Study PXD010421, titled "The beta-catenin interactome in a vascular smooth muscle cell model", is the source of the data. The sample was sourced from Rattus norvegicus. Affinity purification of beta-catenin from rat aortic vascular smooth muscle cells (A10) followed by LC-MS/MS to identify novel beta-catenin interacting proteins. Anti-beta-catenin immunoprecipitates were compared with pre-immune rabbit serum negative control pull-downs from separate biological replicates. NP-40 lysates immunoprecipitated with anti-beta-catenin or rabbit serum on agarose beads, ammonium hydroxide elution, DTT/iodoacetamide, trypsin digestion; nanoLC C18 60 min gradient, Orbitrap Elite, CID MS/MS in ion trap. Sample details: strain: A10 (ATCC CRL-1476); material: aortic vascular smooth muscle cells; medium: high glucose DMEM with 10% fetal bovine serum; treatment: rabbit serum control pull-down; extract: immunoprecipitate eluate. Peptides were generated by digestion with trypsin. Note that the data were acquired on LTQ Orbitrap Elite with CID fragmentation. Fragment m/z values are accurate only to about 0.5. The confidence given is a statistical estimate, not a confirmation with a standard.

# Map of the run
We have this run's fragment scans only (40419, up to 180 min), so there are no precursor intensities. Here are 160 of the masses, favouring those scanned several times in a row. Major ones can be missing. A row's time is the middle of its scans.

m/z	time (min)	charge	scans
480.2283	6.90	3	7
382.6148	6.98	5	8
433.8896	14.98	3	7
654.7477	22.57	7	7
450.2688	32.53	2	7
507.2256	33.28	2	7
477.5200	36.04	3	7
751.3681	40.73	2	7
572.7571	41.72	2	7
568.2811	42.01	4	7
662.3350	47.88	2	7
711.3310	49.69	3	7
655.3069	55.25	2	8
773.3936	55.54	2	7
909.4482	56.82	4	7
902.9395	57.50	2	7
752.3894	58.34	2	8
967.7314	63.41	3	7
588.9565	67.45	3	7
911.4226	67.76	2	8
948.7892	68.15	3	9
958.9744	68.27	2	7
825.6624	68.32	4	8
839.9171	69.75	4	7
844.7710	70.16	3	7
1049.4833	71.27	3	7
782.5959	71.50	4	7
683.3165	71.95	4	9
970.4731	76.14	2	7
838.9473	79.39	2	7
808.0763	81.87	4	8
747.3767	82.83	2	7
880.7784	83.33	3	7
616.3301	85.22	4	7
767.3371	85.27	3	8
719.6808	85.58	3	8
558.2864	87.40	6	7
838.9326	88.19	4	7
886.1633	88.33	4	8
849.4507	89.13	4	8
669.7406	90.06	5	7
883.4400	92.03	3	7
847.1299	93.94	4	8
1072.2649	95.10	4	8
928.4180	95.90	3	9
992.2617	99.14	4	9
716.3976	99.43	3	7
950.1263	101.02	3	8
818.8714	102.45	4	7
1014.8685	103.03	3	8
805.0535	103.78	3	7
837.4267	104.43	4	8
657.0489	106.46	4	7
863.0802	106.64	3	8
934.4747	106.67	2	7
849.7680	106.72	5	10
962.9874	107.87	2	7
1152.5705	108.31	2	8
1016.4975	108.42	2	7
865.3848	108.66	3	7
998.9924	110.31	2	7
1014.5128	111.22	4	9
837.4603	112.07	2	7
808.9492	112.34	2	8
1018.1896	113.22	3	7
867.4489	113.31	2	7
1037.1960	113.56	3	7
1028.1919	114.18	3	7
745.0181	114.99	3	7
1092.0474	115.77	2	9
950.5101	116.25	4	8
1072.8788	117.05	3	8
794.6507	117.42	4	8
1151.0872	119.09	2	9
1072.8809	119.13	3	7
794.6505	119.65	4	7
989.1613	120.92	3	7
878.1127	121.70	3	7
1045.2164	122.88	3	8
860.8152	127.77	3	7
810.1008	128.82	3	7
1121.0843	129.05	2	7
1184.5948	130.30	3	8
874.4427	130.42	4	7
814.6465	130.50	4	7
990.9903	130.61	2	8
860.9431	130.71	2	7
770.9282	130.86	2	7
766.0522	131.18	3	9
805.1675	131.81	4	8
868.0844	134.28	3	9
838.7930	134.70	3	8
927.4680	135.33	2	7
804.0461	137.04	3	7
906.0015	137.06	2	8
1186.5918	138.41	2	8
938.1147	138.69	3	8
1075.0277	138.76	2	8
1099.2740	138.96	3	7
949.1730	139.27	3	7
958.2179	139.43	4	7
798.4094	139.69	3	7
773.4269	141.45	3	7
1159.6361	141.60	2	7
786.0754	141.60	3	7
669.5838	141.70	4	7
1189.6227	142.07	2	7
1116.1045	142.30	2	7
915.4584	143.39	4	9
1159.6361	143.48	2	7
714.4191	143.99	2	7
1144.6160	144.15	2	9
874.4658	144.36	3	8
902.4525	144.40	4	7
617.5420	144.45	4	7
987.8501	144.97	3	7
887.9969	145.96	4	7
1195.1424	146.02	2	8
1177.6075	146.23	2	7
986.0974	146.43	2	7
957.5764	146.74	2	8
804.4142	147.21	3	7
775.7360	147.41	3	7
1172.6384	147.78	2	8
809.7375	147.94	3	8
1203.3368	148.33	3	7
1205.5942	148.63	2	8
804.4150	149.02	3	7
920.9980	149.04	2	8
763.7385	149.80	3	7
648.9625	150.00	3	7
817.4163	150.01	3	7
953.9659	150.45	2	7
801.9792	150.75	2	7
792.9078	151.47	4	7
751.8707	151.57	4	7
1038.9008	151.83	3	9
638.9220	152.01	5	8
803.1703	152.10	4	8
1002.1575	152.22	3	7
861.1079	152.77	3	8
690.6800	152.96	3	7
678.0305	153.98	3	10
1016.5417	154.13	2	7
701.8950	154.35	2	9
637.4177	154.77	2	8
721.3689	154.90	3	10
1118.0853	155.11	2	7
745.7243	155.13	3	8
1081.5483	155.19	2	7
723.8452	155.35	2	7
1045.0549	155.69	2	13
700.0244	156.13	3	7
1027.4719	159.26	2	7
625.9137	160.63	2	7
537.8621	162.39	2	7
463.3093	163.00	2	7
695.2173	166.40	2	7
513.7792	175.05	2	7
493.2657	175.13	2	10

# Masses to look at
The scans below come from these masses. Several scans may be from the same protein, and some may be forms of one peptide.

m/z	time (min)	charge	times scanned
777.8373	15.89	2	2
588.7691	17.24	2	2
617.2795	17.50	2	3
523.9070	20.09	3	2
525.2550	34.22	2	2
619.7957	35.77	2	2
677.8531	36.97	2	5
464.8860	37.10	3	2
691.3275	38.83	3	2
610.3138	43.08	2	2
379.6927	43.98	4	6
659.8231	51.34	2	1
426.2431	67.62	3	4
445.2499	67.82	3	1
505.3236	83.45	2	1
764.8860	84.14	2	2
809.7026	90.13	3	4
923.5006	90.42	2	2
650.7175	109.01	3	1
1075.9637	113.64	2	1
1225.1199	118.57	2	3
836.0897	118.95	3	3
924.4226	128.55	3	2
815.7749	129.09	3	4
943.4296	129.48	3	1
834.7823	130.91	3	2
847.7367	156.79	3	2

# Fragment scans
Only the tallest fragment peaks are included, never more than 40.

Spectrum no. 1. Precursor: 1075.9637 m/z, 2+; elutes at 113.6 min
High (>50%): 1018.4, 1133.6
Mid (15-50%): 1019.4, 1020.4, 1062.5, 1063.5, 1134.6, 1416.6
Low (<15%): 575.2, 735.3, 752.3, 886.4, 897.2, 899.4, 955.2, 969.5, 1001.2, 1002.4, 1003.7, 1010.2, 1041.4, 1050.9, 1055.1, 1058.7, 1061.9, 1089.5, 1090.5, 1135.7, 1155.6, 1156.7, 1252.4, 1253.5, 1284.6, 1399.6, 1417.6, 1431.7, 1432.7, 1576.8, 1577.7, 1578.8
Proposed peptide: THWVIDFYAPWC(cam)GPC(cam)QN
Confidence: high, 90%
Source protein: DnaJ homolog subfamily C member 10 (Dnajc10, Q498R3)
Interpreted peaks: y8 1018.4, b9 1133.6, y8 13C 1019.4, b9 13C 1134.6, b8 1062.5, b8 13C 1063.5, b11 1416.6, y9 1089.5, y6 735.3, b12 1576.8, b12 13C 1577.7, b11 13C 1417.6, b7 899.4, b16^2 1010.2, y9 13C 1090.5, y10 1252.4, y5 575.2, b6 752.3, y10 13C 1253.5, y11 1399.6

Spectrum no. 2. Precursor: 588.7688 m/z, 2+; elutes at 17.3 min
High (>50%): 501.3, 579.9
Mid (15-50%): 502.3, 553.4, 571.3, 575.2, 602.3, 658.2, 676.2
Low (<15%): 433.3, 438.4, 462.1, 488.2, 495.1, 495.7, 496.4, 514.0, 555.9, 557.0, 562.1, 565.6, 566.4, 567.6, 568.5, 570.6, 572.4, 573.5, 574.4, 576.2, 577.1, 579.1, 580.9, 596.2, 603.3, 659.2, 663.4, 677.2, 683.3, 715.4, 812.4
Proposed peptide: GEDC(cam)LTPQTR
Confidence: very high, 99%
Source protein: DnaJ homolog subfamily C member 10 (Dnajc10, Q498R3)
Interpreted peaks: y4 501.3, p-H2O^2 579.9, y5 602.3, b6 676.2, b5 575.2, y4 13C 502.3, b6-H2O 658.2, y6 715.4, b6 13C 677.2, y5 13C 603.3, b5 13C 576.2, y8^2 495.7, b4 462.1, b6-H2O 13C 659.2

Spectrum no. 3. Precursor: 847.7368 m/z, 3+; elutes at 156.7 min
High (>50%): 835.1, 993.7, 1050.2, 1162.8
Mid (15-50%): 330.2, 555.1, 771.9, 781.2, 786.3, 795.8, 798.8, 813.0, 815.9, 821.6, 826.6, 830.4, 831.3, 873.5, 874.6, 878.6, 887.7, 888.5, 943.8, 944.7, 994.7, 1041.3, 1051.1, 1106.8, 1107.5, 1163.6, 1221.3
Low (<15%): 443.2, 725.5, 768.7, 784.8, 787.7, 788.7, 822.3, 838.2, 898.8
Proposed peptide: TDLLIVLSDVEGLFDSPPGSDDAK + a calcium ion in place of two protons (+37.947 Da) (site open)
Confidence: low, 40%
Source protein: Delta-1-pyrroline-5-carboxylate synthase (Aldh18a1, A0A8I6AAN3), if the peptide is right
Interpreted peaks: b22^2 or y22^2 1162.8, y19^2 993.7, y20^2 1050.2, b15^2 835.1, y21^2 1106.8, y8 786.3, b16^2 or y17-H2O^2 878.6, y17^2 887.7, y9 873.5, y18^2 943.8, b3 330.2, b4 443.2, b7 or b14-H2O^2 768.7

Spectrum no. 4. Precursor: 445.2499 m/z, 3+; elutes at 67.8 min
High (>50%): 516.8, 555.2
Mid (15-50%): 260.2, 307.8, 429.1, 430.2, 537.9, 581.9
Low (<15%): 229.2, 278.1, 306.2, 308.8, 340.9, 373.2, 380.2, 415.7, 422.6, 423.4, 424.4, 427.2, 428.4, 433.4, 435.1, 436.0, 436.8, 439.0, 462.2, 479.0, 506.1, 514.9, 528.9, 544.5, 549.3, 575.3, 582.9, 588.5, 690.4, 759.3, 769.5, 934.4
Proposed peptide: (cam)-TFKPIDLSDLK
Confidence: high, 85%
Source protein: Mapk-regulated corepressor-interacting protein 1 (Mcrip1, B0BN72)
Interpreted peaks: b9^2 537.9, y2 260.2, b9-H2O^2 528.9, y9^2 514.9, b7^2 436.8, y4 462.2, b6^2 380.2, y10^2 588.5, b6 759.3, y5 575.3, y6 690.4, a2 278.1, b2 306.2

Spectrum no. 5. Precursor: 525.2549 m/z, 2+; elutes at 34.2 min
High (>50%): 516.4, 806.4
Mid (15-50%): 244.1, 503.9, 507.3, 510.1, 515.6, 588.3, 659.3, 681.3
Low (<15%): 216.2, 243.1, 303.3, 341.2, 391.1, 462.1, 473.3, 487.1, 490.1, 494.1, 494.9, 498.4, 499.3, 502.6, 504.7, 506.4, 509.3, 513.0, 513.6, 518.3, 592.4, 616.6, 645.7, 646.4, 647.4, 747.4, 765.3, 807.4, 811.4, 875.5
Proposed peptide: (cam)-DAFADAVQR
Confidence: low, 45%
Lower-ranked matches: D(cam)AFADAVQR (very low, 25%)
The fragments leave the site open.
Source protein: Far upstream element-binding protein 2 (Khsrp, Q99PF5), if the peptide is right
Interpreted peaks for the first candidate: p-H2O^2 516.4, y7 806.4, y6 659.3, b2 244.1, y5 588.3, a2 216.2, b3 391.1, y7 13C 807.4, b4 462.1, b8 875.5, y4 473.3, b7 747.4, y2 303.3

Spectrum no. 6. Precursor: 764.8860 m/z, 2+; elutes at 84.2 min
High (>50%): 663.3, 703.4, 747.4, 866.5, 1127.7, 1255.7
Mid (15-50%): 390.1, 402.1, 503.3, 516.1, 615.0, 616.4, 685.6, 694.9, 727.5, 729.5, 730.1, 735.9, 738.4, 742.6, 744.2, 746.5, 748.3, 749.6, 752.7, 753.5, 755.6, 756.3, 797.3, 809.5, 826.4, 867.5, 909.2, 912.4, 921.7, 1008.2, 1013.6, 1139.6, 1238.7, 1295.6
Proposed peptide: GTDQNFYSLLGVSK
Confidence: very high, 99%
Source protein: DnaJ homolog subfamily C member 10 (Dnajc10, Q498R3)
Interpreted peaks: y8 866.5, b6 663.3, y10 1127.7, y11 1255.7, y7 703.4, p-H2O^2 755.6, y4 390.1, y9 1013.6, b12 1295.6, y5 503.3, b10 1139.6, b4 402.1, y6 616.4, b5 516.1, y13-H2O^2 727.5, b7 826.4, y11-NH3 1238.7, y8 13C 867.5

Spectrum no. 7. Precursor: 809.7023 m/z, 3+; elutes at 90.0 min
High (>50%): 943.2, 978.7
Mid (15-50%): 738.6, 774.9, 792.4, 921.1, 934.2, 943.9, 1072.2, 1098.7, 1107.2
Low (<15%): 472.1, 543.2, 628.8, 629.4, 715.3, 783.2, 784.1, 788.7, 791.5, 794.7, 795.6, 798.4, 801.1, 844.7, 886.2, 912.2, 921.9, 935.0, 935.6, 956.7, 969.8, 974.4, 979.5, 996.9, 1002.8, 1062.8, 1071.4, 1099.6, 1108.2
Proposed peptide: no reliable match

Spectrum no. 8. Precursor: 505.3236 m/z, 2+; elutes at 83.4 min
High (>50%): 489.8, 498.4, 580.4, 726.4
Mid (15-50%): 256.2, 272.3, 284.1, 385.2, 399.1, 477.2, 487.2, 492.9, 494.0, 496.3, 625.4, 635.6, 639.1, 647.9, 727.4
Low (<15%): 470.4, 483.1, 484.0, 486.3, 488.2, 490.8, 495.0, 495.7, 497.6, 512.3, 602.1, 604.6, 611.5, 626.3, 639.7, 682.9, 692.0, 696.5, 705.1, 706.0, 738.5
Proposed peptide: (cam)-IIDLIIPR
Confidence: moderate, 65%
Source protein: Delta-1-pyrroline-5-carboxylate synthase (Aldh18a1, A0A8I6AAN3), if the peptide is right
Interpreted peaks: y6 726.4, y4 498.4, a2 256.2, p-H2O^2 496.3, b5 625.4, y3 385.2, y6 13C 727.4, b3 399.1, b2 284.1, y2 272.3, y5 611.5, b6 738.5, b4 512.3, b5 13C 626.3

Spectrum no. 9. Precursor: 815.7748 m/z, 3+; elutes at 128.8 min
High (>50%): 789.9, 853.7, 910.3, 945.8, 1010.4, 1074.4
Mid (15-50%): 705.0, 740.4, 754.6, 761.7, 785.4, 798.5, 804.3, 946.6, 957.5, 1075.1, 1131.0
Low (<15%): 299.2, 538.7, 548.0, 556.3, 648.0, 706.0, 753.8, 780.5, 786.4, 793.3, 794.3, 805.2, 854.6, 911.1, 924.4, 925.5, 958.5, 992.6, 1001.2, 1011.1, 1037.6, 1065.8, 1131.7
Proposed peptide: GQIQEAIALINSLHPELLDTNR
Confidence: very high, 99%
Source protein: BWK-1 (Gid8, A0A8I6AEK9)
Interpreted peaks: y15^2 853.7, y17^2 945.8, y19^2 1074.4, y18^2 1010.4, y16^2 910.3, y12^2 705.0, y13^2 761.7, y20^2 1131.0, b7 740.4, y8 957.5, y11^2 648.0, y9^2 548.0, y8 13C 958.5, b9 924.4, b10 1037.6, b15^2 or b8-H2O 793.3, y18-H2O^2 1001.2, b9 13C 925.5, b5 556.3, b3 299.2

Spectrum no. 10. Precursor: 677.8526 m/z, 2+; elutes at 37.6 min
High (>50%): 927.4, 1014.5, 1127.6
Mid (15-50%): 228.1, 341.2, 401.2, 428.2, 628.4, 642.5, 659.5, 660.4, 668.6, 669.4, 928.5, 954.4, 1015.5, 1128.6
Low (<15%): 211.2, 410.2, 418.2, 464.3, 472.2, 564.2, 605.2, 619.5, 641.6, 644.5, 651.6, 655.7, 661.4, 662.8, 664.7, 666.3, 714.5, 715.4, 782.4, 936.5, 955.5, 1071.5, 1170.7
Proposed peptide: VQISPDSGGLPER
Confidence: very high, 99%
Source protein: Far upstream element-binding protein 2 (Khsrp, Q99PF5)
Interpreted peaks: y9 927.4, y11 1127.6, y10 1014.5, y11 13C 1128.6, y3 401.2, p-H2O^2 668.6, y9 13C 928.5, b10 954.4, y10 13C 1015.5, b2 228.1, b4 428.2, b3 341.2, y6 628.4, b10 13C 955.5, y9^2 464.3, y12-H2O^2 619.5, b2-NH3 211.2, y11^2 564.2, b10-H2O 936.5, b4-H2O 410.2

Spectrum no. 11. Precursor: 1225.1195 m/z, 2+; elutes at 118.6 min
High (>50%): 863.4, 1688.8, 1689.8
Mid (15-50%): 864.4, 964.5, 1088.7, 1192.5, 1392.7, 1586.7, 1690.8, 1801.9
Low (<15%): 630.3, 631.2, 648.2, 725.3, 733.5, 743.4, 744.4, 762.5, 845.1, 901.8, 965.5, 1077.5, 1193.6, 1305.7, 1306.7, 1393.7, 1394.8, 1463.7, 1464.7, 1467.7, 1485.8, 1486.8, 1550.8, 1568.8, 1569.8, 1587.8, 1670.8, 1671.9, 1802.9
Proposed peptide: SWGLGFLPQASIDLTPQTFNEK
Confidence: high, 90%
Source protein: DnaJ homolog subfamily C member 10 (Dnajc10, Q498R3)
Interpreted peaks: y15 1688.8, y15 13C 1689.8, y7 863.4, y10 1192.5, y7 13C 864.4, b15 1586.7, y12 1392.7, y8 964.5, y20^2 1088.7, y16 1801.9, b15 13C 1587.8, b15-H2O 1568.8, y10 13C 1193.6, y15^2 845.1, b7-H2O 743.4, y15-NH3 1671.9, y9 1077.5, y16 13C 1802.9, y12 13C 1393.7, y8 13C 965.5, b6-H2O 630.3, y15-H2O 1670.8, b14 1485.8, y13 1463.7, b14-H2O 1467.7, a7 733.5, y11 1305.7, y13 13C 1464.7, b14 13C 1486.8, b6 648.2

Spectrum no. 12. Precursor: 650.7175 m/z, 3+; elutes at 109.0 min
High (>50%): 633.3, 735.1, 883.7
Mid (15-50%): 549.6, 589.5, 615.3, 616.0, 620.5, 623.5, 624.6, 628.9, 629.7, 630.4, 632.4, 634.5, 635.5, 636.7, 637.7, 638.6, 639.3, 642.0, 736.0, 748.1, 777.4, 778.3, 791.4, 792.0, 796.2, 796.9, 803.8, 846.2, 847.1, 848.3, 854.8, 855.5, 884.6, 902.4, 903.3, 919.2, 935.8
Proposed peptide: LAAIIPDPVVAPSIVPVLK with a calcium ion in place of two protons (+37.947 Da) (unlocalised)
Confidence: very low, 35%
Source protein: Cleavage stimulation factor subunit 3 (Cstf3, F1M4W7), if the peptide is right
Interpreted peaks: y17^2 883.7, y14^2 735.1, b13^2 642.0, b17^2 846.2, b16^2 796.9, y18^2 919.2, y15^2 791.4, y16^2 848.3, b12-H2O^2 589.5, b18^2 902.4, b11^2 549.6, b15^2 748.1

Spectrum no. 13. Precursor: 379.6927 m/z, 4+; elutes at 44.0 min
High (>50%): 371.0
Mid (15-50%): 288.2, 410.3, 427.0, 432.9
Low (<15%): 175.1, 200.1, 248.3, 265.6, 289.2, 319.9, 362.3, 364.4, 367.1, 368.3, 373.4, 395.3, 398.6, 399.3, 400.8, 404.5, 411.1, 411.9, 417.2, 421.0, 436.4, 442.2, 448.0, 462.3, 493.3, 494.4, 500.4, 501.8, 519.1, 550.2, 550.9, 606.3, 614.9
Proposed peptide: AHGKPFAHRSELK, carrying a calcium ion in place of two protons (+37.947 Da) at an undetermined site
Confidence: high, 90%
Source protein: Delta-1-pyrroline-5-carboxylate synthase (Aldh18a1, A0A8I6AAN3)
Interpreted peaks: y3-NH3 410.3, y3 427.0, y6^2 404.5, b6^2 319.9

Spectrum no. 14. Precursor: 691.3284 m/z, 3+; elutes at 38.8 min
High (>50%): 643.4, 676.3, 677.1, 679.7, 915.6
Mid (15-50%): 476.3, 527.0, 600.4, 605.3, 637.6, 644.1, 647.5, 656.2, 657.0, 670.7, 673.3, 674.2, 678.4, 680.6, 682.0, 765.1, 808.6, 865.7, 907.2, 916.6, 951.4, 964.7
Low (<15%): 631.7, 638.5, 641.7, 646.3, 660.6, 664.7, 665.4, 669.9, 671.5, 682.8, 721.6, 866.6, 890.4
Proposed peptide: (cam)-SPTNSSEIFTPAHEENVR
Confidence: moderate, 75%
Source protein: Mapk-regulated corepressor-interacting protein 1 (Mcrip1, B0BN72), if the peptide is right
Interpreted peaks: y17^3 643.4, y14^2 808.6, y11^2 657.0, y13^2 765.1, y10^2 600.4, y15^2 865.7, y9^2 527.0, y8 951.4, y17^2 964.7, y12^2 721.6, y5 646.3

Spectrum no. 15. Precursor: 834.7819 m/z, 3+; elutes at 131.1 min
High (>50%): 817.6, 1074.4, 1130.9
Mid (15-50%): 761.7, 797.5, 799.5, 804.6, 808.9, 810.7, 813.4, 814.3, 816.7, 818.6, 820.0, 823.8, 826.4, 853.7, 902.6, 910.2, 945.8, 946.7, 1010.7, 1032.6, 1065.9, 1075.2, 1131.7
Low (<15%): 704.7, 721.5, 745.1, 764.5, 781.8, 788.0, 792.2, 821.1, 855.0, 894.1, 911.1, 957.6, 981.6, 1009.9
Proposed peptide: (cam)-GQIQEAIALINSLHPELLDTNR
Confidence: very low, 25%
Source protein: BWK-1 (Gid8, A0A8I6AEK9), if the peptide is right
Interpreted peaks: y20^2 1130.9, y19^2 1074.4, y15^2 853.7, y16^2 910.2, y17^2 945.8, y13^2 761.7, b7 797.5, b9 981.6, y8 957.6

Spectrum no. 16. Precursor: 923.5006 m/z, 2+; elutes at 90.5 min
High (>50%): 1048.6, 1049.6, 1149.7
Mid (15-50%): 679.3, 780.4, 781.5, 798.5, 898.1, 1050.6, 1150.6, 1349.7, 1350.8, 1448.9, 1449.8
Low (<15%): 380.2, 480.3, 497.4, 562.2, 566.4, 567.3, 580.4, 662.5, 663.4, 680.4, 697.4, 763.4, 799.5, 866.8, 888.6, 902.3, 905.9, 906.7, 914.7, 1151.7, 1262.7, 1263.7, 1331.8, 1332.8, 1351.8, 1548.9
Proposed peptide: NPSVVSLTPTTFNELVK
Confidence: high, 90%
Source protein: DnaJ homolog subfamily C member 10 (Dnajc10, Q498R3)
Interpreted peaks: y9 1048.6, y10 1149.7, y9 13C 1049.6, y10 13C 1150.6, b8 798.5, y12 1349.7, y13 1448.9, y12 13C 1350.8, y13 13C 1449.8, b7-H2O 679.3, y11 1262.7, b8 13C 799.5, p-H2O^2 914.7, b5 497.4, y11 13C 1263.7, y16^2 866.8, b7 697.4, b4-H2O 380.2, b5-NH3 480.3, b6-H2O 566.4, y12-NH3 1332.8, y12-H2O 1331.8

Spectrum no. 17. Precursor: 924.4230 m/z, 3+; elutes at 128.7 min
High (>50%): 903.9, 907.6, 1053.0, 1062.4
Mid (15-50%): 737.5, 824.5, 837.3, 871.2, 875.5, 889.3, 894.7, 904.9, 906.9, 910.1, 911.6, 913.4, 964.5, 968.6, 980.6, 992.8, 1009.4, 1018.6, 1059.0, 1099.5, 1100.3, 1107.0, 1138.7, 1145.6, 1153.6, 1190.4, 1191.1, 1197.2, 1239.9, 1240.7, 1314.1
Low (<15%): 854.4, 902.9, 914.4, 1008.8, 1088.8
Proposed peptide: FDC(cam)SSAPGIC(cam)SDLYVFQSC(cam)LAVFK
Confidence: low, 60%
Source protein: DnaJ homolog subfamily C member 10 (Dnajc10, Q498R3), if the peptide is right
Interpreted peaks: y18^2 1053.0, b21^2 1190.4, y9 1099.5, b22^2 1239.9, y6 737.5, y7 824.5

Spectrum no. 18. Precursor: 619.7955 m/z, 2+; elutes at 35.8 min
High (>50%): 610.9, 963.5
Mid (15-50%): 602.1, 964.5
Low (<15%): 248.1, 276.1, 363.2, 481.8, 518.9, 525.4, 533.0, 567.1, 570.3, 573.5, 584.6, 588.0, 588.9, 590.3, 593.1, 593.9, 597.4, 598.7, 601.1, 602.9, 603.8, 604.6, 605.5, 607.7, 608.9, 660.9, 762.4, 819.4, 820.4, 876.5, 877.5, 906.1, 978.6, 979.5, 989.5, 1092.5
Proposed peptide: (cam)-FASGGC(cam)DNLIK
Confidence: moderate, 70%
Source protein: Protein SEC13 homolog (Sec13, Q5XFW8), if the peptide is right
Interpreted peaks: p-H2O^2 610.9, y9 963.5, y9 13C 964.5, y8 876.5, a2 248.1, b2 276.1, y7 819.4, b10 1092.5, y8 13C 877.5, b3 363.2, y6 762.4, y7 13C 820.4

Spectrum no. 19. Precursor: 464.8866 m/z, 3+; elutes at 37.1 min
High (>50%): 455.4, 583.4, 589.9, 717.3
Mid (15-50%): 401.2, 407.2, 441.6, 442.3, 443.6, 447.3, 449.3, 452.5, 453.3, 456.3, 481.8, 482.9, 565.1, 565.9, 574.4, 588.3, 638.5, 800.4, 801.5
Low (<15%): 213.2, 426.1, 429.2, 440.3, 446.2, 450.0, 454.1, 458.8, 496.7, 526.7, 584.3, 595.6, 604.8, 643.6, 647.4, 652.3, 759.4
Proposed peptide: VQISPDSGGLPER, carrying a calcium ion in place of two protons (+37.947 Da) at an undetermined site
Confidence: very low, 30%
Source protein: Far upstream element-binding protein 2 (Khsrp, Q99PF5), if the peptide is right
Interpreted peaks: y11^2 583.4, y12^2 647.4, y10^2 or b11^2 526.7

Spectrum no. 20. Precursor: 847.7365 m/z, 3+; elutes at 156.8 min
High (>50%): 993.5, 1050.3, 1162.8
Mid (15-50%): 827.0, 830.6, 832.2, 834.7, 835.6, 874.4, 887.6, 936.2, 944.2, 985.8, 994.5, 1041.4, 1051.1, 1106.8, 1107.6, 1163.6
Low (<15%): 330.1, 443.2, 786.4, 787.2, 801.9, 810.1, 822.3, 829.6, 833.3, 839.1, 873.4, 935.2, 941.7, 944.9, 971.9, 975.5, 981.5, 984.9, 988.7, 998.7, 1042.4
Proposed peptide: TDLLIVLSDVEGLFDSPPGSDDAK + a calcium ion in place of two protons (+37.947 Da) (site open)
Confidence: low, 40%
Source protein: Delta-1-pyrroline-5-carboxylate synthase (Aldh18a1, A0A8I6AAN3), if the peptide is right
Interpreted peaks: y20^2 1050.3, y19^2 993.5, b22^2 1162.8, y18^2 944.2, y21^2 1106.8, y17^2 887.6, y9 873.4, b18^2 975.5, b4 443.2, y8 786.4, b3 330.1

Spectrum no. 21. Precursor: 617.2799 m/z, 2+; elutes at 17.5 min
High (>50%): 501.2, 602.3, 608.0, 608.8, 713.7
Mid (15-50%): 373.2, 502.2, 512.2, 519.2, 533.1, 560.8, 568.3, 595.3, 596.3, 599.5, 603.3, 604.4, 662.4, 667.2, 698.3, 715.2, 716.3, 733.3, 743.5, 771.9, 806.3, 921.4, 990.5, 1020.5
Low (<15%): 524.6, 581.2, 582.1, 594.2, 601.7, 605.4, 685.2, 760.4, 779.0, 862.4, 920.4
Proposed peptide: (cam)-GEDC(cam)LTPQTR
Confidence: very low, 25%
Lower-ranked matches: GE(cam)DC(cam)LTPQTR (very low, 10%)
The fragments leave the site open.
Source protein: DnaJ homolog subfamily C member 10 (Dnajc10, Q498R3), if the peptide is right
Interpreted peaks for the first candidate: y4 501.2, p-H2O^2 608.0, y5 602.3, y6 715.2, b6 733.3, y6-NH3 698.3, y5 13C 603.3, y4 13C 502.2, b4 519.2, y8 990.5, y6 13C 716.3

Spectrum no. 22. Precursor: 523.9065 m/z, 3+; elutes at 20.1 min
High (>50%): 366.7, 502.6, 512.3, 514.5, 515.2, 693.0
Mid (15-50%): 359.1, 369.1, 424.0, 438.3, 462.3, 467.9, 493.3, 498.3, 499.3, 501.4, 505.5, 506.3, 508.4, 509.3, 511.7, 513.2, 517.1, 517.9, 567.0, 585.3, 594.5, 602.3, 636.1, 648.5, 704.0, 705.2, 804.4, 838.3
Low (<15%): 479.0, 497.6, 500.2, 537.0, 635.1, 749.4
Proposed peptide: GQDHVVSDFSEHGR
Confidence: very high, 99%
Source protein: Delta-1-pyrroline-5-carboxylate synthase (Aldh18a1, A0A8I6AAN3)
Interpreted peaks: y6^2 366.7, y12^2 693.0, b8 838.3, y11^3 or y7^2 424.0, y5 585.3, y3 369.1, y9^2 517.1, y4 498.3, b4 438.3, b9^2 493.3, y8^2 467.9, y10^2 567.0, b10^2 537.0

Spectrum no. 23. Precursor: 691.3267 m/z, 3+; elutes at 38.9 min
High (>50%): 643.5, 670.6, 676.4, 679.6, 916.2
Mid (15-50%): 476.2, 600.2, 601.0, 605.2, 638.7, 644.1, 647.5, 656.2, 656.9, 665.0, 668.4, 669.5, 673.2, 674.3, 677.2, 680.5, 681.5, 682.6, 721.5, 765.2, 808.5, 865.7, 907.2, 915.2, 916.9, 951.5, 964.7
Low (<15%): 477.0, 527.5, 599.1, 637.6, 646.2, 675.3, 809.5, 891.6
Proposed peptide: (cam)-SPTNSSEIFTPAHEENVR
Confidence: moderate, 65%
Source protein: Mapk-regulated corepressor-interacting protein 1 (Mcrip1, B0BN72), if the peptide is right
Interpreted peaks: y16^2 916.2, y17^3 643.5, y11^2 656.9, y14^2 808.5, y15^2 865.7, y13^2 765.2, y12^2 721.5, y10^2 600.2, y8 951.5, y17^2 964.7, y5 646.2

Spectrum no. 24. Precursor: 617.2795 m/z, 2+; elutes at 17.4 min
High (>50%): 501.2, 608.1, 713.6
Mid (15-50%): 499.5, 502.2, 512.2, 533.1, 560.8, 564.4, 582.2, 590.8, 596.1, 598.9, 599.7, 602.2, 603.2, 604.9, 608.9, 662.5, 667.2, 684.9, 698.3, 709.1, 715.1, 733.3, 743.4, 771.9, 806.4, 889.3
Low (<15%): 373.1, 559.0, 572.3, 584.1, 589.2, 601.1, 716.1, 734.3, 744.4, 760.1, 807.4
Proposed peptide: not identified

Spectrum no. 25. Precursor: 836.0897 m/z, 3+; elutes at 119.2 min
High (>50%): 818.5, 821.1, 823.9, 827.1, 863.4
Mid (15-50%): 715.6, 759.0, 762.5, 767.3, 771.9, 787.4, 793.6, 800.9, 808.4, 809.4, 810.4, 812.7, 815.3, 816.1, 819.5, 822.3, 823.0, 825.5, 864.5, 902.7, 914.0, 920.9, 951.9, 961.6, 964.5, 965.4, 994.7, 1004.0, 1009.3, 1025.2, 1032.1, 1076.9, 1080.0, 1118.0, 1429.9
Proposed peptide: (cam)-SWGLGFLPQASIDLTPQTFNEK
Confidence: low, 40%
Source protein: DnaJ homolog subfamily C member 10 (Dnajc10, Q498R3), if the peptide is right
Interpreted peaks: b7 818.5, y7 863.4, b13^2 715.6, b7 13C 819.5, y7 13C 864.5, y18-H2O^2 994.7, b14^2 771.9, y8 964.5, b13 1429.9, y18^2 1004.0

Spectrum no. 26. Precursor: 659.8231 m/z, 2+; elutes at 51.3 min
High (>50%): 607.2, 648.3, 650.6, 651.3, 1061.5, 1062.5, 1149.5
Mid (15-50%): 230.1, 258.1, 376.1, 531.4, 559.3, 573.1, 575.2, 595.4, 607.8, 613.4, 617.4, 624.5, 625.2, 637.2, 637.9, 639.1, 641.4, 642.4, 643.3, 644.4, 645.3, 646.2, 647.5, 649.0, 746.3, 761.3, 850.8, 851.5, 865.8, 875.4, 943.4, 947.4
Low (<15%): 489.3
Proposed peptide: (cam)-SIWEEQINSR
Confidence: very low, 35%
Source protein: DnaJ homolog subfamily C member 10 (Dnajc10, Q498R3), if the peptide is right
Interpreted peaks: y8 1061.5, y8 13C 1062.5, p-H2O^2 650.6, y8^2 531.4, b7 943.4, y7 875.4, b2 258.1, y6 746.3, b4 573.1, y3 376.1, a2 230.1, y5 617.4, y4 489.3

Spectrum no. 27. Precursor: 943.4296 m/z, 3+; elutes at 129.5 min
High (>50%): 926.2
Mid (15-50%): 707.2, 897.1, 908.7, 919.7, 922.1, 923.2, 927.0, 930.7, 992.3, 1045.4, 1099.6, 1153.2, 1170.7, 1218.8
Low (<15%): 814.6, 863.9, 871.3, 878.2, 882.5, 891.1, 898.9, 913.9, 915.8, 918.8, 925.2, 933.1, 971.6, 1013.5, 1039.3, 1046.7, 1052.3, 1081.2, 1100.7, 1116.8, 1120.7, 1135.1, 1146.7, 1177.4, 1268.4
Proposed peptide: (cam)-FDC(cam)SSAPGIC(cam)SDLYVFQSC(cam)LAVFK
Confidence: very low, 35%
Source protein: DnaJ homolog subfamily C member 10 (Dnajc10, Q498R3), if the peptide is right
Interpreted peaks: b21^2 1218.8, y9 1099.6, b9 992.3, b6-H2O 707.2, b18^2 1046.7, y9 13C 1100.7, y15^2 918.8

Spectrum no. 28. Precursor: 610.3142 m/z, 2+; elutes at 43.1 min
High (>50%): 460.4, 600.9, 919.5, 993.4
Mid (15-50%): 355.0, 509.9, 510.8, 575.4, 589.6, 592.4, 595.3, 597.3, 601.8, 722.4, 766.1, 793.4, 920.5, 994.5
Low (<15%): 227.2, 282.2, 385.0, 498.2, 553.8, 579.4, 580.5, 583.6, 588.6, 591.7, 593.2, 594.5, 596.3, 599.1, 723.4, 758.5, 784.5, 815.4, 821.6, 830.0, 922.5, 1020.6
Proposed peptide: ILAEAPDSFEK
Confidence: very high, 99%
Source protein: Nuclear pore complex protein Nup88 (Nup88, O08658)
Interpreted peaks: p-H2O^2 600.9, y9 993.4, y6 722.4, b6 595.3, y7 793.4, y9 13C 994.5, b6 13C 596.3, b5 498.2, y8 922.5, b2 227.2, y10^2 553.8, y6 13C 723.4

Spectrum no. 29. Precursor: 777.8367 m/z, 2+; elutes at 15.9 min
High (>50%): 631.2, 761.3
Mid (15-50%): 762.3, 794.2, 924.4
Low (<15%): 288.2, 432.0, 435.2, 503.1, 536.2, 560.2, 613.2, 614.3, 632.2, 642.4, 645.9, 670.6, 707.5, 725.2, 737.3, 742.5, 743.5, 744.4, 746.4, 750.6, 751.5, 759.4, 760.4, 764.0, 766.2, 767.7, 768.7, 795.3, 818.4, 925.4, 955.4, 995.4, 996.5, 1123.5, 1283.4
Proposed peptide: (cam)-VDC(cam)QAYPQTC(cam)QK
Confidence: moderate, 70%
Source protein: DnaJ homolog subfamily C member 10 (Dnajc10, Q498R3), if the peptide is right
Interpreted peaks: y6 761.3, b5 631.2, y6 13C 762.3, y7 924.4, b6 794.2, y8 995.4, y7 13C 925.4, y10^2 642.4, p-H2O^2 768.7, b5 13C 632.2, b4 560.2, a6 766.2, y4 536.2, b5-H2O 613.2, b6 13C 795.3, b3 432.0, y8 13C 996.5, y3 435.2, y9 1123.5, y10 1283.4

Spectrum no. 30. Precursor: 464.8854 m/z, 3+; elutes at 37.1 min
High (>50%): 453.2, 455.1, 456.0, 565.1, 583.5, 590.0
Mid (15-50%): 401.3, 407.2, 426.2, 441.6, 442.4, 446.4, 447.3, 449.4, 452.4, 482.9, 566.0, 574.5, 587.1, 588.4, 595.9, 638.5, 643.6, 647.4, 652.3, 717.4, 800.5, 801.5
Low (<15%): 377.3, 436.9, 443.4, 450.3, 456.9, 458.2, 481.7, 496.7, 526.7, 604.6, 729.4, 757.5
Proposed peptide: VQISPDSGGLPER, carrying a calcium ion in place of two protons (+37.947 Da) at an undetermined site
Confidence: very low, 30%
Source protein: Far upstream element-binding protein 2 (Khsrp, Q99PF5), if the peptide is right
Interpreted peaks: y11^2 583.5, y12^2 647.4, y10^2 or b11^2 526.7, y7^2 377.3

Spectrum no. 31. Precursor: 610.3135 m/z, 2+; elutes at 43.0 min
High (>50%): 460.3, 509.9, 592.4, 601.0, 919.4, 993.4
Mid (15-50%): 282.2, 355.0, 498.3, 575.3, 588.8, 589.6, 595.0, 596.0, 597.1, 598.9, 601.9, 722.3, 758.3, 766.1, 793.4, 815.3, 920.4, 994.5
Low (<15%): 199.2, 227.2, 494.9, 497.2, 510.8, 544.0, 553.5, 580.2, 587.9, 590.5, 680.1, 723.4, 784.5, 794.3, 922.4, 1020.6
Same precursor as scan 28 and at about the same time. Shared peaks include that scan's b2, b5, y6, y7, y8 and y9.
Proposed peptide: ILAEAPDSFEK
Confidence: very high, 99%
Source protein: Nuclear pore complex protein Nup88 (Nup88, O08658)
Interpreted peaks: p-H2O^2 601.0, y9 993.4, y6 722.3, y7 793.4, y9 13C 994.5, b5 498.3, y8 922.4, b2 227.2, y6 13C 723.4, y9^2 497.2, a2 199.2, y7 13C 794.3

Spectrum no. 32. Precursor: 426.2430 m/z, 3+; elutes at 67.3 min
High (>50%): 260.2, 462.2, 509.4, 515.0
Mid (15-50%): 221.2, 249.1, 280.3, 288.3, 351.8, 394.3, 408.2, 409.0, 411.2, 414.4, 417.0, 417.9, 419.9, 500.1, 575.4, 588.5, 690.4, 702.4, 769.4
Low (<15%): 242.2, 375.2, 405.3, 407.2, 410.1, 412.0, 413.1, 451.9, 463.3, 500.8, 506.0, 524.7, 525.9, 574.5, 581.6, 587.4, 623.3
Relative to scan 4, the neutral mass is about 57.02 Da lighter. Shared peaks include scan 4's y2, y4, y5, y6, y9^2 and y10^2. Shifted by that mass, divided by the ion's charge: that scan's b2 to 249.1, b6 to 702.4, b6^2 to 351.8, b7^2 to 408.2, b9^2 to 509.4.
Proposed peptide: TFKPIDLSDLK
Confidence: very high, 99%
Source protein: Mapk-regulated corepressor-interacting protein 1 (Mcrip1, B0BN72)
Interpreted peaks: y9^2 515.0, b9^2 509.4, y2 260.2, y4 462.2, b6^2 351.8, y10^2 588.5, b7^2 408.2, a2 221.2, b6 702.4, y5 575.4, y5^2 288.3, b2 249.1, y6 690.4, b5 587.4, y4 13C 463.3, y3 375.2, b8^2 451.9, y2-H2O 242.2

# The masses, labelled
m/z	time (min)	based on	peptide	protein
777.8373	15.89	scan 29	(cam)-VDC(cam)QAYPQTC(cam)QK (uncertain)	Dnajc10, if the peptide is right
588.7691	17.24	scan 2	GEDC(cam)LTPQTR	Dnajc10
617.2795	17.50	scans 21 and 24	(cam)-GEDC(cam)LTPQTR (only a guess)	Dnajc10, if the peptide is right
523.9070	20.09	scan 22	GQDHVVSDFSEHGR	Aldh18a1
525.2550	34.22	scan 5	(cam)-DAFADAVQR (only a guess)	Khsrp, if the peptide is right
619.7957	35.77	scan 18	(cam)-FASGGC(cam)DNLIK (uncertain)	Sec13, if the peptide is right
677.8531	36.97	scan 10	VQISPDSGGLPER	Khsrp
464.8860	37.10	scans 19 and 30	VQISPDSGGLPER + a calcium ion in place of two protons (+37.947 Da) (site open) (only a guess)	Khsrp, if the peptide is right
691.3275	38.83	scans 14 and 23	(cam)-SPTNSSEIFTPAHEENVR (uncertain)	Mcrip1, if the peptide is right
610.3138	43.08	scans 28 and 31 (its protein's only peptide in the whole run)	ILAEAPDSFEK	Nup88 (rests on one peptide)
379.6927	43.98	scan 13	AHGKPFAHRSELK with a calcium ion in place of two protons (+37.947 Da); the site is not settled	Aldh18a1
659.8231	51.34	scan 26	(cam)-SIWEEQINSR (only a guess)	Dnajc10, if the peptide is right
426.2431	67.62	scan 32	TFKPIDLSDLK	Mcrip1
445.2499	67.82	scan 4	(cam)-TFKPIDLSDLK	Mcrip1
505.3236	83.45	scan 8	(cam)-IIDLIIPR (uncertain)	Aldh18a1, if the peptide is right
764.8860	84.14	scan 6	GTDQNFYSLLGVSK	Dnajc10
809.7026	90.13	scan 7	unlabelled	-
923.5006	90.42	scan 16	NPSVVSLTPTTFNELVK	Dnajc10
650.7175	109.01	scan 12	LAAIIPDPVVAPSIVPVLK and a calcium ion in place of two protons (+37.947 Da), position not fixed by the fragments (only a guess)	Cstf3, if the peptide is right
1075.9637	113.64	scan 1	THWVIDFYAPWC(cam)GPC(cam)QN	Dnajc10
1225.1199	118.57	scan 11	SWGLGFLPQASIDLTPQTFNEK	Dnajc10
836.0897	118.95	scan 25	(cam)-SWGLGFLPQASIDLTPQTFNEK (only a guess)	Dnajc10, if the peptide is right
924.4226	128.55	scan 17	FDC(cam)SSAPGIC(cam)SDLYVFQSC(cam)LAVFK (uncertain)	Dnajc10, if the peptide is right
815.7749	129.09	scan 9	GQIQEAIALINSLHPELLDTNR	Gid8
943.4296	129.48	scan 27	(cam)-FDC(cam)SSAPGIC(cam)SDLYVFQSC(cam)LAVFK (only a guess)	Dnajc10, if the peptide is right
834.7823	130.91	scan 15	(cam)-GQIQEAIALINSLHPELLDTNR (only a guess)	Gid8, if the peptide is right
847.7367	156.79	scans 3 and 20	TDLLIVLSDVEGLFDSPPGSDDAK and a calcium ion in place of two protons (+37.947 Da), position not fixed by the fragments (only a guess)	Aldh18a1, if the peptide is right

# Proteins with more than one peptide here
- Scans 1, 2, 6, 11 and 16: 5 peptides of DnaJ homolog subfamily C member 10 (Dnajc10, Q498R3). These scans cover residues 31-44, 267-276, 555-571, 662-683 and 689-705 of its 793 residues. Scans 17, 21, 25, 26, 27 and 29 may belong here too.
- Scans 13 and 22: 2 peptides of Delta-1-pyrroline-5-carboxylate synthase (Aldh18a1, A0A8I6AAN3). These scans cover residues 56-68 and 766-779 of its 795 residues. Scans 3, 8 and 20 may belong here too.